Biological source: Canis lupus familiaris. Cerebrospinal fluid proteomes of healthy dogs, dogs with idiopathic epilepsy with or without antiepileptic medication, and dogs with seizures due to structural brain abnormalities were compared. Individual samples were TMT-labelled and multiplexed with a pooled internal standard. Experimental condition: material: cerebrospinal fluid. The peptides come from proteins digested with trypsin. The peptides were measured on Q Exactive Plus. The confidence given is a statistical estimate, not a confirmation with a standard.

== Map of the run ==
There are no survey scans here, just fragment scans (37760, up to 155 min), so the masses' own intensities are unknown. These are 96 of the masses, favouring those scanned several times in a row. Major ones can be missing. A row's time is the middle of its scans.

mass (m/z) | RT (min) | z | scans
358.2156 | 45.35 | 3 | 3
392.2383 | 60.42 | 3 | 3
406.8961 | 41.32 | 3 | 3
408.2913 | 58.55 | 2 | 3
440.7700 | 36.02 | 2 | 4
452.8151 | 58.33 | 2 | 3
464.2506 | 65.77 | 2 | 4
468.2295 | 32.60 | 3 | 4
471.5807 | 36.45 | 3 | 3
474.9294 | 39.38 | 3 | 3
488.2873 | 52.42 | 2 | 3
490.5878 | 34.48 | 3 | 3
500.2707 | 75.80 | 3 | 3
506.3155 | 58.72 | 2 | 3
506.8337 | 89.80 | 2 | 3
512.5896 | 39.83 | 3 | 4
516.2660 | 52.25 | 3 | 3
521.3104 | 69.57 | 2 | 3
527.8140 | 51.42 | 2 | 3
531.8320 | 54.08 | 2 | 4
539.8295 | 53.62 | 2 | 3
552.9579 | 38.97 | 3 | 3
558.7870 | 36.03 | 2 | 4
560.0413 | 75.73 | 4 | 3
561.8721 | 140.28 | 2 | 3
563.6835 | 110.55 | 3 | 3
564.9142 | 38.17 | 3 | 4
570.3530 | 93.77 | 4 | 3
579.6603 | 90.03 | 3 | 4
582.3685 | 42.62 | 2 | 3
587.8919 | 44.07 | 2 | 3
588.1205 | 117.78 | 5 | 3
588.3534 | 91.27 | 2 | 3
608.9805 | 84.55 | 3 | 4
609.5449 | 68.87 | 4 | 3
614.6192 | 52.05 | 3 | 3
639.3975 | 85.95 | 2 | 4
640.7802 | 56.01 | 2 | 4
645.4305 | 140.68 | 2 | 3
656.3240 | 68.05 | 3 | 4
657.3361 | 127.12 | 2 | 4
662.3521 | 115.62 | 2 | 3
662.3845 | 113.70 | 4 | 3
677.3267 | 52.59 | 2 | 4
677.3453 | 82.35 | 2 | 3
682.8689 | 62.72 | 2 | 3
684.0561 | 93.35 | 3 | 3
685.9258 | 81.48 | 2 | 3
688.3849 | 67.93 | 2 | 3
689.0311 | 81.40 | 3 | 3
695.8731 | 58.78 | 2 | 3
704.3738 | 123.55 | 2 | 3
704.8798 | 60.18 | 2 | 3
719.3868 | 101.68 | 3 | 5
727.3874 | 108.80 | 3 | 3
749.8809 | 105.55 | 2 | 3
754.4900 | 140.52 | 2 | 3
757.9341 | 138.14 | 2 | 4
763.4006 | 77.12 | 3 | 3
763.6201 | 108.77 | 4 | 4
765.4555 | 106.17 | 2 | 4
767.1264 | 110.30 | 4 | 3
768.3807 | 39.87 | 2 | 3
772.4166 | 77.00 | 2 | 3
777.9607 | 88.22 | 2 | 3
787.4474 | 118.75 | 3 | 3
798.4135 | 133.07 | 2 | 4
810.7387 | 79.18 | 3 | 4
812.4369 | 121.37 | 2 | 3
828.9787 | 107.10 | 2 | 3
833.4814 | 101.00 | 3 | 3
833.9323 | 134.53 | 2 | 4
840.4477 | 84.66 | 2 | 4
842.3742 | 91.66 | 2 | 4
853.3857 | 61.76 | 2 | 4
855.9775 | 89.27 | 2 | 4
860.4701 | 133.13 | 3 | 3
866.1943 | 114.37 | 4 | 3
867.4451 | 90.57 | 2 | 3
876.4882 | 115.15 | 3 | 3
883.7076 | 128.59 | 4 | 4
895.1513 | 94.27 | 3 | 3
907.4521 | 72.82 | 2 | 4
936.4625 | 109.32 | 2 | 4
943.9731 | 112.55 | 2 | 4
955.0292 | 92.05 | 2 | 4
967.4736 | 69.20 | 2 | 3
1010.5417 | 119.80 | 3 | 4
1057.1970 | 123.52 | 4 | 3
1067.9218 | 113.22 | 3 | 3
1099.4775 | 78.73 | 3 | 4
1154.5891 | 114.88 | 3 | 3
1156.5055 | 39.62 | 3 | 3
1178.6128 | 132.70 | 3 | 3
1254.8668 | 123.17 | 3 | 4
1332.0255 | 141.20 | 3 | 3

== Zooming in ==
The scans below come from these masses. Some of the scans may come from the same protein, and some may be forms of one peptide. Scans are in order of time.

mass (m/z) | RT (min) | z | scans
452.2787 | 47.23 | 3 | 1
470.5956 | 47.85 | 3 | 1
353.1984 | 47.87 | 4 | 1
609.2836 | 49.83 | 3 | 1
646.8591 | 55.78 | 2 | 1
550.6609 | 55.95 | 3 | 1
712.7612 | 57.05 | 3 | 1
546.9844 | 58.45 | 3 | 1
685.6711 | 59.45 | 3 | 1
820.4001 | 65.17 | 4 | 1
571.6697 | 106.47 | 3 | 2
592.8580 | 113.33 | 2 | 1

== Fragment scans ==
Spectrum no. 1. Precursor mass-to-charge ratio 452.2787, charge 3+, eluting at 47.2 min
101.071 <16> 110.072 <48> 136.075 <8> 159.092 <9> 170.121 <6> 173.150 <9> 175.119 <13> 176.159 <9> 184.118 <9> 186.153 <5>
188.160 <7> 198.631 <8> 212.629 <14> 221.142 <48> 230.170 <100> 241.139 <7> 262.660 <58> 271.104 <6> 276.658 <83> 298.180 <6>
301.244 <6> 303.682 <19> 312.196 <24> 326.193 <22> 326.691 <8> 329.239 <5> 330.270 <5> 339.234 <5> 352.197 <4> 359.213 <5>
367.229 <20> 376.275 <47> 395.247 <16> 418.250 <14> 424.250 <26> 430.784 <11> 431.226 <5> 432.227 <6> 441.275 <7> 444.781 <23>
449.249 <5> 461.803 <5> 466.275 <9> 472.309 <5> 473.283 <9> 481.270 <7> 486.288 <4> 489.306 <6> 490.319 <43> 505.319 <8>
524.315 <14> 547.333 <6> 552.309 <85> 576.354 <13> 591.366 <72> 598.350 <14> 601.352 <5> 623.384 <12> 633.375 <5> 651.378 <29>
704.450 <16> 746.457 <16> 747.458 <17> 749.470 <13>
Annotated peaks: 101.07 immonium Q | 110.07 immonium H | 184.12 b1++ | 212.63 b2++ | 230.17 intact tag | 276.66 b3++ | 326.19 b4++ | 339.23 a1 | 367.23 b1 | 376.28 y1 | 424.25 b2 | 472.31 y2-H2O | 481.27 b7-H2O++ | 486.29 y7-NH3++ | 490.32 y2 | 524.32 a3 | 552.31 b3 | 591.37 y3 | 623.38 a4 | 651.38 b4 | 704.45 y4 | 746.46 b5-H2O
Sequence: [+229.1629]-HGQVLTNK[+229.1629]
Assignment confidence: 0.99
Source protein: Ceruloplasmin (CP, A0A8C0S5L9)

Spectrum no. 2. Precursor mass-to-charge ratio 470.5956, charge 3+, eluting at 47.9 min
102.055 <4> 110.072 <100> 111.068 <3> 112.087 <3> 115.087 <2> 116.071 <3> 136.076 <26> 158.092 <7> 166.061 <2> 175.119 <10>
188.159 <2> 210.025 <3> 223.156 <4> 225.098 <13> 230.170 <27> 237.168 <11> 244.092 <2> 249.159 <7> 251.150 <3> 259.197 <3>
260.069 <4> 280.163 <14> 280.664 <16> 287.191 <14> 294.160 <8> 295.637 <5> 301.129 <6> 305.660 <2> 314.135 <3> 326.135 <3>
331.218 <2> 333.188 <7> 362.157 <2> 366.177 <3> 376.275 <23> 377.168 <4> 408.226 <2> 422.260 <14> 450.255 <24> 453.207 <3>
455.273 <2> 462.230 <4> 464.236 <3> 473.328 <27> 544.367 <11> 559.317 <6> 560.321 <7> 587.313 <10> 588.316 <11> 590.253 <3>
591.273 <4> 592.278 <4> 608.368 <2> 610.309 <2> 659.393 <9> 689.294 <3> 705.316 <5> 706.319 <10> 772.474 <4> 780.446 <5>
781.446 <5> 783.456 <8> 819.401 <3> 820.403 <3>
Annotated peaks: 110.07 immonium H | 136.08 immonium Y | 223.16 int HI-CO | 225.10 int HS | 230.17 intact tag | 237.17 y2++ | 249.16 a2 | 251.15 int HI | 301.13 int YH | 362.16 int HSH | 366.18 int HID | 376.28 y1 | 453.21 int SHID | 455.27 y6++ | 473.33 y2 | 544.37 y3 | 659.39 y4 | 772.47 y5
Sequence: IYHSHIDAPK[+229.1629]
Assignment confidence: 0.99
Source protein: Ceruloplasmin (CP, A0A8C0S5L9)

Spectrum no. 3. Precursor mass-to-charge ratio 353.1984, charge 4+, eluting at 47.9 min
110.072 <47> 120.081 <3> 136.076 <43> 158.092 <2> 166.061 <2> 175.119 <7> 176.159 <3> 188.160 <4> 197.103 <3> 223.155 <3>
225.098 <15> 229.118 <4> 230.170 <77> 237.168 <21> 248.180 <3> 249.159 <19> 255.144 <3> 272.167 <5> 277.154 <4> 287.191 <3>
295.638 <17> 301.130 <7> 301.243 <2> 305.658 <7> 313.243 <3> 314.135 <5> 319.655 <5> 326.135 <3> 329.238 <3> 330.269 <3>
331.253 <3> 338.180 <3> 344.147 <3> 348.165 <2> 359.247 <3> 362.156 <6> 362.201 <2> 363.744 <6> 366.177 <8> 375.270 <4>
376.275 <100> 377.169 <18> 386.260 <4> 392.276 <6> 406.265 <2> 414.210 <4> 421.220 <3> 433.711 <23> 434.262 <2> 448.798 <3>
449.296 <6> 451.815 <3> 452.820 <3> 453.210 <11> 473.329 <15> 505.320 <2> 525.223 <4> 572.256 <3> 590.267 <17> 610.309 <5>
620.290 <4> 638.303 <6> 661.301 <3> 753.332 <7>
The same neutral mass as scan 2, in a different charge state and at about the same time. Recurring here: that scan's y1, y2 and y2++.
Annotated peaks: 110.07 immonium H | 136.08 immonium Y | 197.10 int HS-CO | 225.10 int HS | 229.12 int ID | 230.17 intact tag | 237.17 y2++ | 249.16 a2 | 277.15 b2 | 301.13 int YH | 319.66 b5++ | 338.18 int SHI | 344.15 int HSH-H2O | 359.25 y1-NH3 | 362.16 int HSH | 366.18 int HID | 376.28 y1 | 414.21 b3 | 433.71 b7++ | 453.21 int SHID | 473.33 y2 | 525.22 int YHSH | 610.31 a5 | 620.29 b5-H2O | 638.30 b5
Sequence: IYHSHIDAPK[+229.1629]
Assignment confidence: 0.98
Source protein: Ceruloplasmin (CP, A0A8C0S5L9)

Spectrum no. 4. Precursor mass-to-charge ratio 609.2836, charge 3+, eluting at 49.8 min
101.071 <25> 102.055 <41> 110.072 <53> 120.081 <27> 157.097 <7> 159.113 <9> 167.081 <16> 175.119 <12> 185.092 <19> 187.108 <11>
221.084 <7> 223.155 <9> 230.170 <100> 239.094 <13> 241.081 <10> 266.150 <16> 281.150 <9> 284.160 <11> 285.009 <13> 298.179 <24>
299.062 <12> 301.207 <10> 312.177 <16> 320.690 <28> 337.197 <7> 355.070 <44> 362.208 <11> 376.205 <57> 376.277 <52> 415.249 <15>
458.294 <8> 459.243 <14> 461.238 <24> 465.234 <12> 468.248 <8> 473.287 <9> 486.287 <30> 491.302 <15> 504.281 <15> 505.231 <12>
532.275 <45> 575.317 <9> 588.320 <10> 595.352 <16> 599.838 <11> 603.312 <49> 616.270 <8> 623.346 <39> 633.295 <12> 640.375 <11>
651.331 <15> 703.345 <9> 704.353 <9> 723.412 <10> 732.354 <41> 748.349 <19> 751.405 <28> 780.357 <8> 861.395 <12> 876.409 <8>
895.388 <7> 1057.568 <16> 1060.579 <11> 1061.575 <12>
Annotated peaks: 101.07 immonium Q | 102.06 immonium E | 120.08 immonium F | 175.12 y1 | 187.11 a2 | 230.17 intact tag | 505.23 y4 | 616.27 y5-NH3 | 633.30 y5 | 780.36 y6 | 895.39 y7
Sequence: VDK[+229.1629]DDEDFQESNR
Assignment confidence: 0.70
Source protein: Ceruloplasmin (CP, A0A8C0S5L9), if the peptide is right

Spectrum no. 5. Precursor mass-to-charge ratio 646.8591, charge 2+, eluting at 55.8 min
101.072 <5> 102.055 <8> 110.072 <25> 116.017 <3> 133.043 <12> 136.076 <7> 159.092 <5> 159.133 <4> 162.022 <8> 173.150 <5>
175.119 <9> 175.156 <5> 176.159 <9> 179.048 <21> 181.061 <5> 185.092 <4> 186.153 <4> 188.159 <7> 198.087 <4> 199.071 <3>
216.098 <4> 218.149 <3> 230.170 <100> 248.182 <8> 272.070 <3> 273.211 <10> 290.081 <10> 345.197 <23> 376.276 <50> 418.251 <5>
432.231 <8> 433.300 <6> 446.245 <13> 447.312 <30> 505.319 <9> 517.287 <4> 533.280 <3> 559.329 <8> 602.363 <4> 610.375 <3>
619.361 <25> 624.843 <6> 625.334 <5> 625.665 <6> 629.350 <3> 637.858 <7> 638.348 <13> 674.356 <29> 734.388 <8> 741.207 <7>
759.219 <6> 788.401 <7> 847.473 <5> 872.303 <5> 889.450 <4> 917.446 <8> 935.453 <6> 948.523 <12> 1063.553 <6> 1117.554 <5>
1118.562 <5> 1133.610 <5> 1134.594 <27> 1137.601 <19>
Annotated peaks: 102.06 immonium E | 230.17 intact tag | 345.20 b1 | 376.28 y1 | 418.25 a2 | 446.25 b2 | 505.32 y2 | 559.33 b3 | 619.36 y3 | 637.86 p-H2O++ | 638.35 p-NH3++ | 674.36 b4 | 734.39 y4 | 788.40 b5 | 847.47 y5 | 889.45 a6 | 917.45 b6 | 948.52 y6
Sequence: [+229.1629]-DTLDNEK[+229.1629]
Assignment confidence: 0.99
Source protein: Ceruloplasmin (CP, A0A8C0S5L9)

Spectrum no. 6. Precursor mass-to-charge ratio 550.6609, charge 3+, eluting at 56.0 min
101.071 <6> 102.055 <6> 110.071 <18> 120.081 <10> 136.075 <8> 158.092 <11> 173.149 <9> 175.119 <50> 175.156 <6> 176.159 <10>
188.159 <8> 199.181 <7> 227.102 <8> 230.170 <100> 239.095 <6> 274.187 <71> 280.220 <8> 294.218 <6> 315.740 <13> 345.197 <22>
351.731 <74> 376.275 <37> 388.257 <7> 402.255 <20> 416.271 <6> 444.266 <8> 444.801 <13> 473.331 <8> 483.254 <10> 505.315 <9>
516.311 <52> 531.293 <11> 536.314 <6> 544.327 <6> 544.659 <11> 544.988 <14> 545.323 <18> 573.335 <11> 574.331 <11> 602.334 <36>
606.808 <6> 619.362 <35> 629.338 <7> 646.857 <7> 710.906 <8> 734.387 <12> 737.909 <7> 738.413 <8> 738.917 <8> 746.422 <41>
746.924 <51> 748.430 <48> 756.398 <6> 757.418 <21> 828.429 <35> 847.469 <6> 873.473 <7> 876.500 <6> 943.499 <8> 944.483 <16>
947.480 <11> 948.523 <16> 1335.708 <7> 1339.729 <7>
Against scan 5, this peptide measures about 357.26 Da heavier. The peaks in common include that scan's y1, y2, y3, y4, y5 and y6.
Annotated peaks: 102.06 immonium E | 230.17 intact tag | 294.22 b1++ | 351.73 b2++ | 376.28 y1 | 402.26 b3++ | 505.32 y2 | 516.31 b5++ | 544.66 p-H2O+++ | 544.99 p-NH3+++ | 545.32 p-NH3+++ 13C | 573.34 b6++ | 602.33 y3-NH3 | 619.36 y3 | 629.34 b7-NH3++ | 734.39 y4 | 847.47 y5 | 948.52 y6
Sequence: [+229.1629]-K[+229.1629]DTLDNEK[+229.1629]
Assignment confidence: 0.99
Source protein: Ceruloplasmin (CP, A0A8C0S5L9)

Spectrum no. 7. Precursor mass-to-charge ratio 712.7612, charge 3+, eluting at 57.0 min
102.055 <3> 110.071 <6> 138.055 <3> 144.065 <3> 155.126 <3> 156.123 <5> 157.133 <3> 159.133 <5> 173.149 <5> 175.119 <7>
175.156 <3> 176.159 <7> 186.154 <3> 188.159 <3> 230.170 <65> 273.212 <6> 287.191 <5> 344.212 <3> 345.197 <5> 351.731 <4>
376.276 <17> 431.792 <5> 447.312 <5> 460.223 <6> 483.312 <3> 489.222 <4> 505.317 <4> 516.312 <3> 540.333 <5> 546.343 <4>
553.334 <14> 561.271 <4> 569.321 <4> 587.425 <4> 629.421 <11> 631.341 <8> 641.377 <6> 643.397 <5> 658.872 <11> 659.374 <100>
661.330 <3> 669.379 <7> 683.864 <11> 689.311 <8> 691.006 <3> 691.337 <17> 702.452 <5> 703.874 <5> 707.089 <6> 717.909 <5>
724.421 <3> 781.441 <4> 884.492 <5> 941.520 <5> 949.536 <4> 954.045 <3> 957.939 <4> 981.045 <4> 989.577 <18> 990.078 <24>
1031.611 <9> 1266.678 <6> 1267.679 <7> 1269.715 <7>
Relative to scan 6, the neutral mass is about 486.30 Da heavier. The peaks in common include that scan's b2++, b5++, y1 and y2.
Annotated peaks: 102.06 immonium E | 230.17 intact tag | 351.73 b2++ | 376.28 y1 | 431.79 y3++ | 505.32 y2 | 516.31 b5++ | 553.33 y5++ | 587.43 b1 | 658.87 y7-NH3++ | 702.45 b2 | 707.09 p-NH3+++ | 717.91 y8++ | 1031.61 b5
Sequence: [+229.1629]-K[+229.1629]DTLDNEK[+229.1629]EK[+229.1629]
Assignment confidence: 0.99
Source protein: Ceruloplasmin (CP, A0A8C0S5L9)

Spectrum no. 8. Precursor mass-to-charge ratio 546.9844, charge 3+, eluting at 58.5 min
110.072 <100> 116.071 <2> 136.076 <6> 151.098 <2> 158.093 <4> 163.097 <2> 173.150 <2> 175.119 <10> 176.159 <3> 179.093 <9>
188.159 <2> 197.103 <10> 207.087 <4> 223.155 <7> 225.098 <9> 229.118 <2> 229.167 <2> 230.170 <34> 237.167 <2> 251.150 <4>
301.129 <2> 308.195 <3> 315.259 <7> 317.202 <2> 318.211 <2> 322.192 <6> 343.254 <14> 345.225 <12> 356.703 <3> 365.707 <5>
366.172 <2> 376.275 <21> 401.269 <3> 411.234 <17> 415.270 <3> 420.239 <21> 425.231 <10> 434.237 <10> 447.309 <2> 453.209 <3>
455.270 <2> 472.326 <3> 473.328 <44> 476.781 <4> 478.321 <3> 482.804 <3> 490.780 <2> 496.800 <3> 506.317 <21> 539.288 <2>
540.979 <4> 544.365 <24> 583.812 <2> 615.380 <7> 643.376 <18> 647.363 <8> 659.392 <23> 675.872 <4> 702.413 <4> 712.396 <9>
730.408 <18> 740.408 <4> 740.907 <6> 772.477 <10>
Against scan 2, the neutral mass is about 229.17 Da heavier. The peaks in common include scan 2's y1, y2, y2++, y3, y4, y5 and y6++.
Annotated peaks: 110.07 immonium H | 136.08 immonium Y | 197.10 int HS-CO | 207.09 int HS-H2O | 223.16 int HI-CO | 225.10 int HS | 229.12 int ID | 230.17 intact tag | 237.17 y2++ | 251.15 int HI | 301.13 int YH | 315.26 a1 | 322.19 b3++ | 343.25 b1 | 356.70 b4-H2O++ | 365.71 b4++ | 376.28 y1 | 425.23 b5-H2O++ | 434.24 b5++ | 453.21 int SHID | 455.27 y6++ | 473.33 y2 | 478.32 a2 | 490.78 b6++ | 506.32 b2 | 539.29 b7-H2O++ | 540.98 p-H2O+++ | 544.37 y3 | 583.81 b8++ | 615.38 a3 | 643.38 b3 | 659.39 y4 | 702.41 a4 | 712.40 b4-H2O | 730.41 b4 | 772.48 y5
Sequence: [+229.1629]-IYHSHIDAPK[+229.1629]
Assignment confidence: 0.99
Source protein: Ceruloplasmin (CP, A0A8C0S5L9)

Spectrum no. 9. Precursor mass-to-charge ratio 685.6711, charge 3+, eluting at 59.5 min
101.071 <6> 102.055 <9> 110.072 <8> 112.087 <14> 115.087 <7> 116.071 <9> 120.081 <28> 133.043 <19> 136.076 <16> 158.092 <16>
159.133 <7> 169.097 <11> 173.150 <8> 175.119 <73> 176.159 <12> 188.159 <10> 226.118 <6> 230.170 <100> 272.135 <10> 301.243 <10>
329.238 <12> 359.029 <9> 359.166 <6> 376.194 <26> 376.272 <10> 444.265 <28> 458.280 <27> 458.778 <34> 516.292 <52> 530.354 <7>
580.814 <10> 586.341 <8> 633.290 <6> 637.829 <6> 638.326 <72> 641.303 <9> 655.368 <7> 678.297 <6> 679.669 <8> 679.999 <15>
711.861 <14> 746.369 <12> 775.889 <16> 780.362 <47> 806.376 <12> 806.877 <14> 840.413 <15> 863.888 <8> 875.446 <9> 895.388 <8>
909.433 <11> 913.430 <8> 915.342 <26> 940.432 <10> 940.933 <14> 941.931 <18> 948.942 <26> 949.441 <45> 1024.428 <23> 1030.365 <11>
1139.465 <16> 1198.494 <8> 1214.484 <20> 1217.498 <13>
Annotated peaks: 101.07 immonium Q | 102.06 immonium E | 112.09 immonium R-NH3 | 120.08 immonium F | 158.09 y1-NH3 | 175.12 y1 | 230.17 intact tag | 272.14 y2-NH3 | 301.24 a1 | 329.24 b1 | 359.17 y3-NH3 | 376.19 y3 | 444.27 b2 | 458.78 b4++ | 516.29 b5++ | 580.81 b6++ | 633.29 y5 | 638.33 b7++ | 679.67 p-H2O+++ | 680.00 p-NH3+++ | 711.86 b8++ | 775.89 b9++ | 780.36 y6 | 806.38 y11++ | 806.88 y11++ 13C | 840.41 b10++ | 863.89 y12++ | 895.39 y7 | 1024.43 y8 | 1139.47 y9
Sequence: [+229.1629]-VDK[+229.1629]DDEDFQESNR
Assignment confidence: 0.99
Source protein: Ceruloplasmin (CP, A0A8C0S5L9)

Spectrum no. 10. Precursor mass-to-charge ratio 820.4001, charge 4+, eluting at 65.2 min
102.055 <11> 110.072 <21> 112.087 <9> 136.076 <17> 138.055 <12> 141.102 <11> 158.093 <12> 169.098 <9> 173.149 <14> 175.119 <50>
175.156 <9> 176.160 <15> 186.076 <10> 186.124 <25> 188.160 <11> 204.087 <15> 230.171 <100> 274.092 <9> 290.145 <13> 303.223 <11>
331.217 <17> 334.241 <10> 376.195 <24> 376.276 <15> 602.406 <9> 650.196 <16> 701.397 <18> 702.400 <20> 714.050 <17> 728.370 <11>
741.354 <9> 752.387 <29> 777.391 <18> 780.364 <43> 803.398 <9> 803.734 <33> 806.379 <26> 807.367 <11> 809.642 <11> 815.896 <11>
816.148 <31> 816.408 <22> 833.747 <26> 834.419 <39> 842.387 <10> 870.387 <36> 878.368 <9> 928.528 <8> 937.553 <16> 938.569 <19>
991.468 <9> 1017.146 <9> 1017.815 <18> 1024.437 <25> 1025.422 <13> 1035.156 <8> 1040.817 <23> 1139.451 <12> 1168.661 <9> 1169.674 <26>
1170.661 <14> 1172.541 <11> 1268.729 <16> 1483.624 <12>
Against scan 9, the neutral mass is about 1223.58 Da heavier. The peaks in common include scan 9's y1, y3, y6, y8, y9 and y11++.
Annotated peaks: 102.06 immonium E | 112.09 immonium R-NH3 | 136.08 immonium Y | 158.09 y1-NH3 | 175.12 y1 | 230.17 intact tag | 303.22 a1 | 331.22 b1 | 376.20 y3 | 714.05 b12+++ | 728.37 y14+++ | 741.35 b4 | 752.39 b13+++ | 780.36 y6 | 803.73 y16+++ | 806.38 y11++ | 815.90 p-H2O++++ | 816.15 p-NH3++++ | 833.75 b15+++ | 834.42 b10++ | 842.39 a5 | 870.39 b5 | 878.37 y7-NH3 | 1024.44 y8 | 1139.45 y9
Sequence: [+229.1629]-TYC[+57.0215]SEPEK[+229.1629]VDK[+229.1629]DDEDFQESNR
Assignment confidence: 0.99
Source protein: Ceruloplasmin (CP, A0A8C0S5L9)

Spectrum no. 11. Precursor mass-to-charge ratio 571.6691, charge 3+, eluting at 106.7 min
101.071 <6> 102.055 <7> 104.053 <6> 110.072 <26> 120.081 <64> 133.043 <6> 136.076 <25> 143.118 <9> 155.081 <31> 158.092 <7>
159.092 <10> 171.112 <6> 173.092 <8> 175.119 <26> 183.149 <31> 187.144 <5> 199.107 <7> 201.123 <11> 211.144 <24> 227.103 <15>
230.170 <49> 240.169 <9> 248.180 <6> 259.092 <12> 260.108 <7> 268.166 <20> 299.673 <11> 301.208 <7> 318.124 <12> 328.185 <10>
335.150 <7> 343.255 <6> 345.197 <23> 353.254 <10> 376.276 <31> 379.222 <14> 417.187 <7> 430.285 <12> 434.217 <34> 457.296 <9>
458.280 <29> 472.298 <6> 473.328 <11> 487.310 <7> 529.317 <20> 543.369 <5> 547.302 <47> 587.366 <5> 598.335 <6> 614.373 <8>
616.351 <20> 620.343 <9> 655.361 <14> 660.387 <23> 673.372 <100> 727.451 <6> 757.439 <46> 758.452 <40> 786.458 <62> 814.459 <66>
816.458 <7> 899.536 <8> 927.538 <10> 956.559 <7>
Annotated peaks: 133.04 immonium C(cam) | 143.12 int GL-CO | 155.08 int GP | 158.09 y1-NH3 | 171.11 int GL | 175.12 y1 | 183.15 int PL-CO | 211.14 int PL | 230.17 intact tag | 260.11 int VC[+57.0215] | 268.17 int IGP | 318.12 y2-NH3 | 335.15 y2 | 345.20 b1 | 379.22 y6++ | 417.19 y3-NH3 | 430.29 a2 | 434.22 y3 | 458.28 b2 | 529.32 b3 | 547.30 y4 | 598.34 b4-H2O | 616.35 b4 | 655.36 b5-H2O | 660.39 y5 | 673.37 b5 | 757.44 y6 | 786.46 b6 | 814.46 y7 | 899.54 b7 | 927.54 y8 | 956.56 b8
Sequence: [+229.1629]-DIASGLIGPLIVC[+57.0215]R
Assignment confidence: 0.99
Source protein: Ceruloplasmin (CP, A0A8C0S5L9)

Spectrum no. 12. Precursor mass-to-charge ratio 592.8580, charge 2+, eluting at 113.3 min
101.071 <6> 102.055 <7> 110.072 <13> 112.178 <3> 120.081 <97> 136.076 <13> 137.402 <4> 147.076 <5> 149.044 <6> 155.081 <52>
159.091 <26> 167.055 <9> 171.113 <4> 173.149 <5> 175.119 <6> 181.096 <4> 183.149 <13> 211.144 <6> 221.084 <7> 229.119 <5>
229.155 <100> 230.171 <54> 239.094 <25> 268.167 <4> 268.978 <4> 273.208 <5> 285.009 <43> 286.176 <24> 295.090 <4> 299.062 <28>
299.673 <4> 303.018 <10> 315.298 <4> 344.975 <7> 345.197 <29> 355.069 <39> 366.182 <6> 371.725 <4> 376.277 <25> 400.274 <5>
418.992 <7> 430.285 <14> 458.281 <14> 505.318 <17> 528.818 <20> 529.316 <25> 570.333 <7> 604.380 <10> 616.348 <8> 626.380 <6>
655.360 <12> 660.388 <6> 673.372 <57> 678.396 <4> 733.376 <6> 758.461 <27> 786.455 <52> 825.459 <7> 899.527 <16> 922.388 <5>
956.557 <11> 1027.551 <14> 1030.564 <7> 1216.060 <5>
Relative to scan 11, this peptide measures about 528.28 Da lighter. Recurring here: that scan's b1, b2, b3, b4, b5, b6 and b8. Shifted by that mass: scan 11's y6 to 229.16 (y2 here), y7 to 286.18 (y3 here).
Annotated peaks: 211.14 y2-H2O | 229.16 y2 | 230.17 intact tag | 268.17 y3-H2O | 286.18 y3 | 345.20 b1 | 430.29 a2 | 458.28 b2 | 529.32 b3 | 616.35 b4 | 655.36 b5-H2O | 673.37 b5 | 758.46 a6 | 786.46 b6 | 956.56 b8
Sequence: [+229.1629]-DIASGLIGPL
Assignment confidence: 0.99
Source protein: Ceruloplasmin (CP, A0A8C0S5L9)

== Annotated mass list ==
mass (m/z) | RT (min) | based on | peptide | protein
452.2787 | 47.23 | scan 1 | [+229.1629]-HGQVLTNK[+229.1629] | Ceruloplasmin (A0A8C0S5L9)
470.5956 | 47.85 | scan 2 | IYHSHIDAPK[+229.1629] | Ceruloplasmin (A0A8C0S5L9)
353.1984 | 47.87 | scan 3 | IYHSHIDAPK[+229.1629] | Ceruloplasmin (A0A8C0S5L9)
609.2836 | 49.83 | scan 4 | VDK[+229.1629]DDEDFQESNR (uncertain) | Ceruloplasmin (A0A8C0S5L9), if the peptide is right
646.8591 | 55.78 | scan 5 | [+229.1629]-DTLDNEK[+229.1629] | Ceruloplasmin (A0A8C0S5L9)
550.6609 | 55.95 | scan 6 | [+229.1629]-K[+229.1629]DTLDNEK[+229.1629] | Ceruloplasmin (A0A8C0S5L9)
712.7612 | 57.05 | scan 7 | [+229.1629]-K[+229.1629]DTLDNEK[+229.1629]EK[+229.1629] | Ceruloplasmin (A0A8C0S5L9)
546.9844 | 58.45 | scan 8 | [+229.1629]-IYHSHIDAPK[+229.1629] | Ceruloplasmin (A0A8C0S5L9)
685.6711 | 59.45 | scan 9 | [+229.1629]-VDK[+229.1629]DDEDFQESNR | Ceruloplasmin (A0A8C0S5L9)
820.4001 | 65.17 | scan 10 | [+229.1629]-TYC[+57.0215]SEPEK[+229.1629]VDK[+229.1629]DDEDFQESNR | Ceruloplasmin (A0A8C0S5L9)
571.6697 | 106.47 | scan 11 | [+229.1629]-DIASGLIGPLIVC[+57.0215]R | Ceruloplasmin (A0A8C0S5L9)
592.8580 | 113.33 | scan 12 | [+229.1629]-DIASGLIGPL | Ceruloplasmin (A0A8C0S5L9)

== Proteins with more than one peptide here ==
- Scans 1, 2, 3, 5, 6, 7, 8, 9, 10, 11 and 12: 9 peptides of Ceruloplasmin (CP, A0A8C0S5L9). These scans cover residues 178-211, 238-258 and 300-307 of its 1094 residues. Scan 4 may belong here too.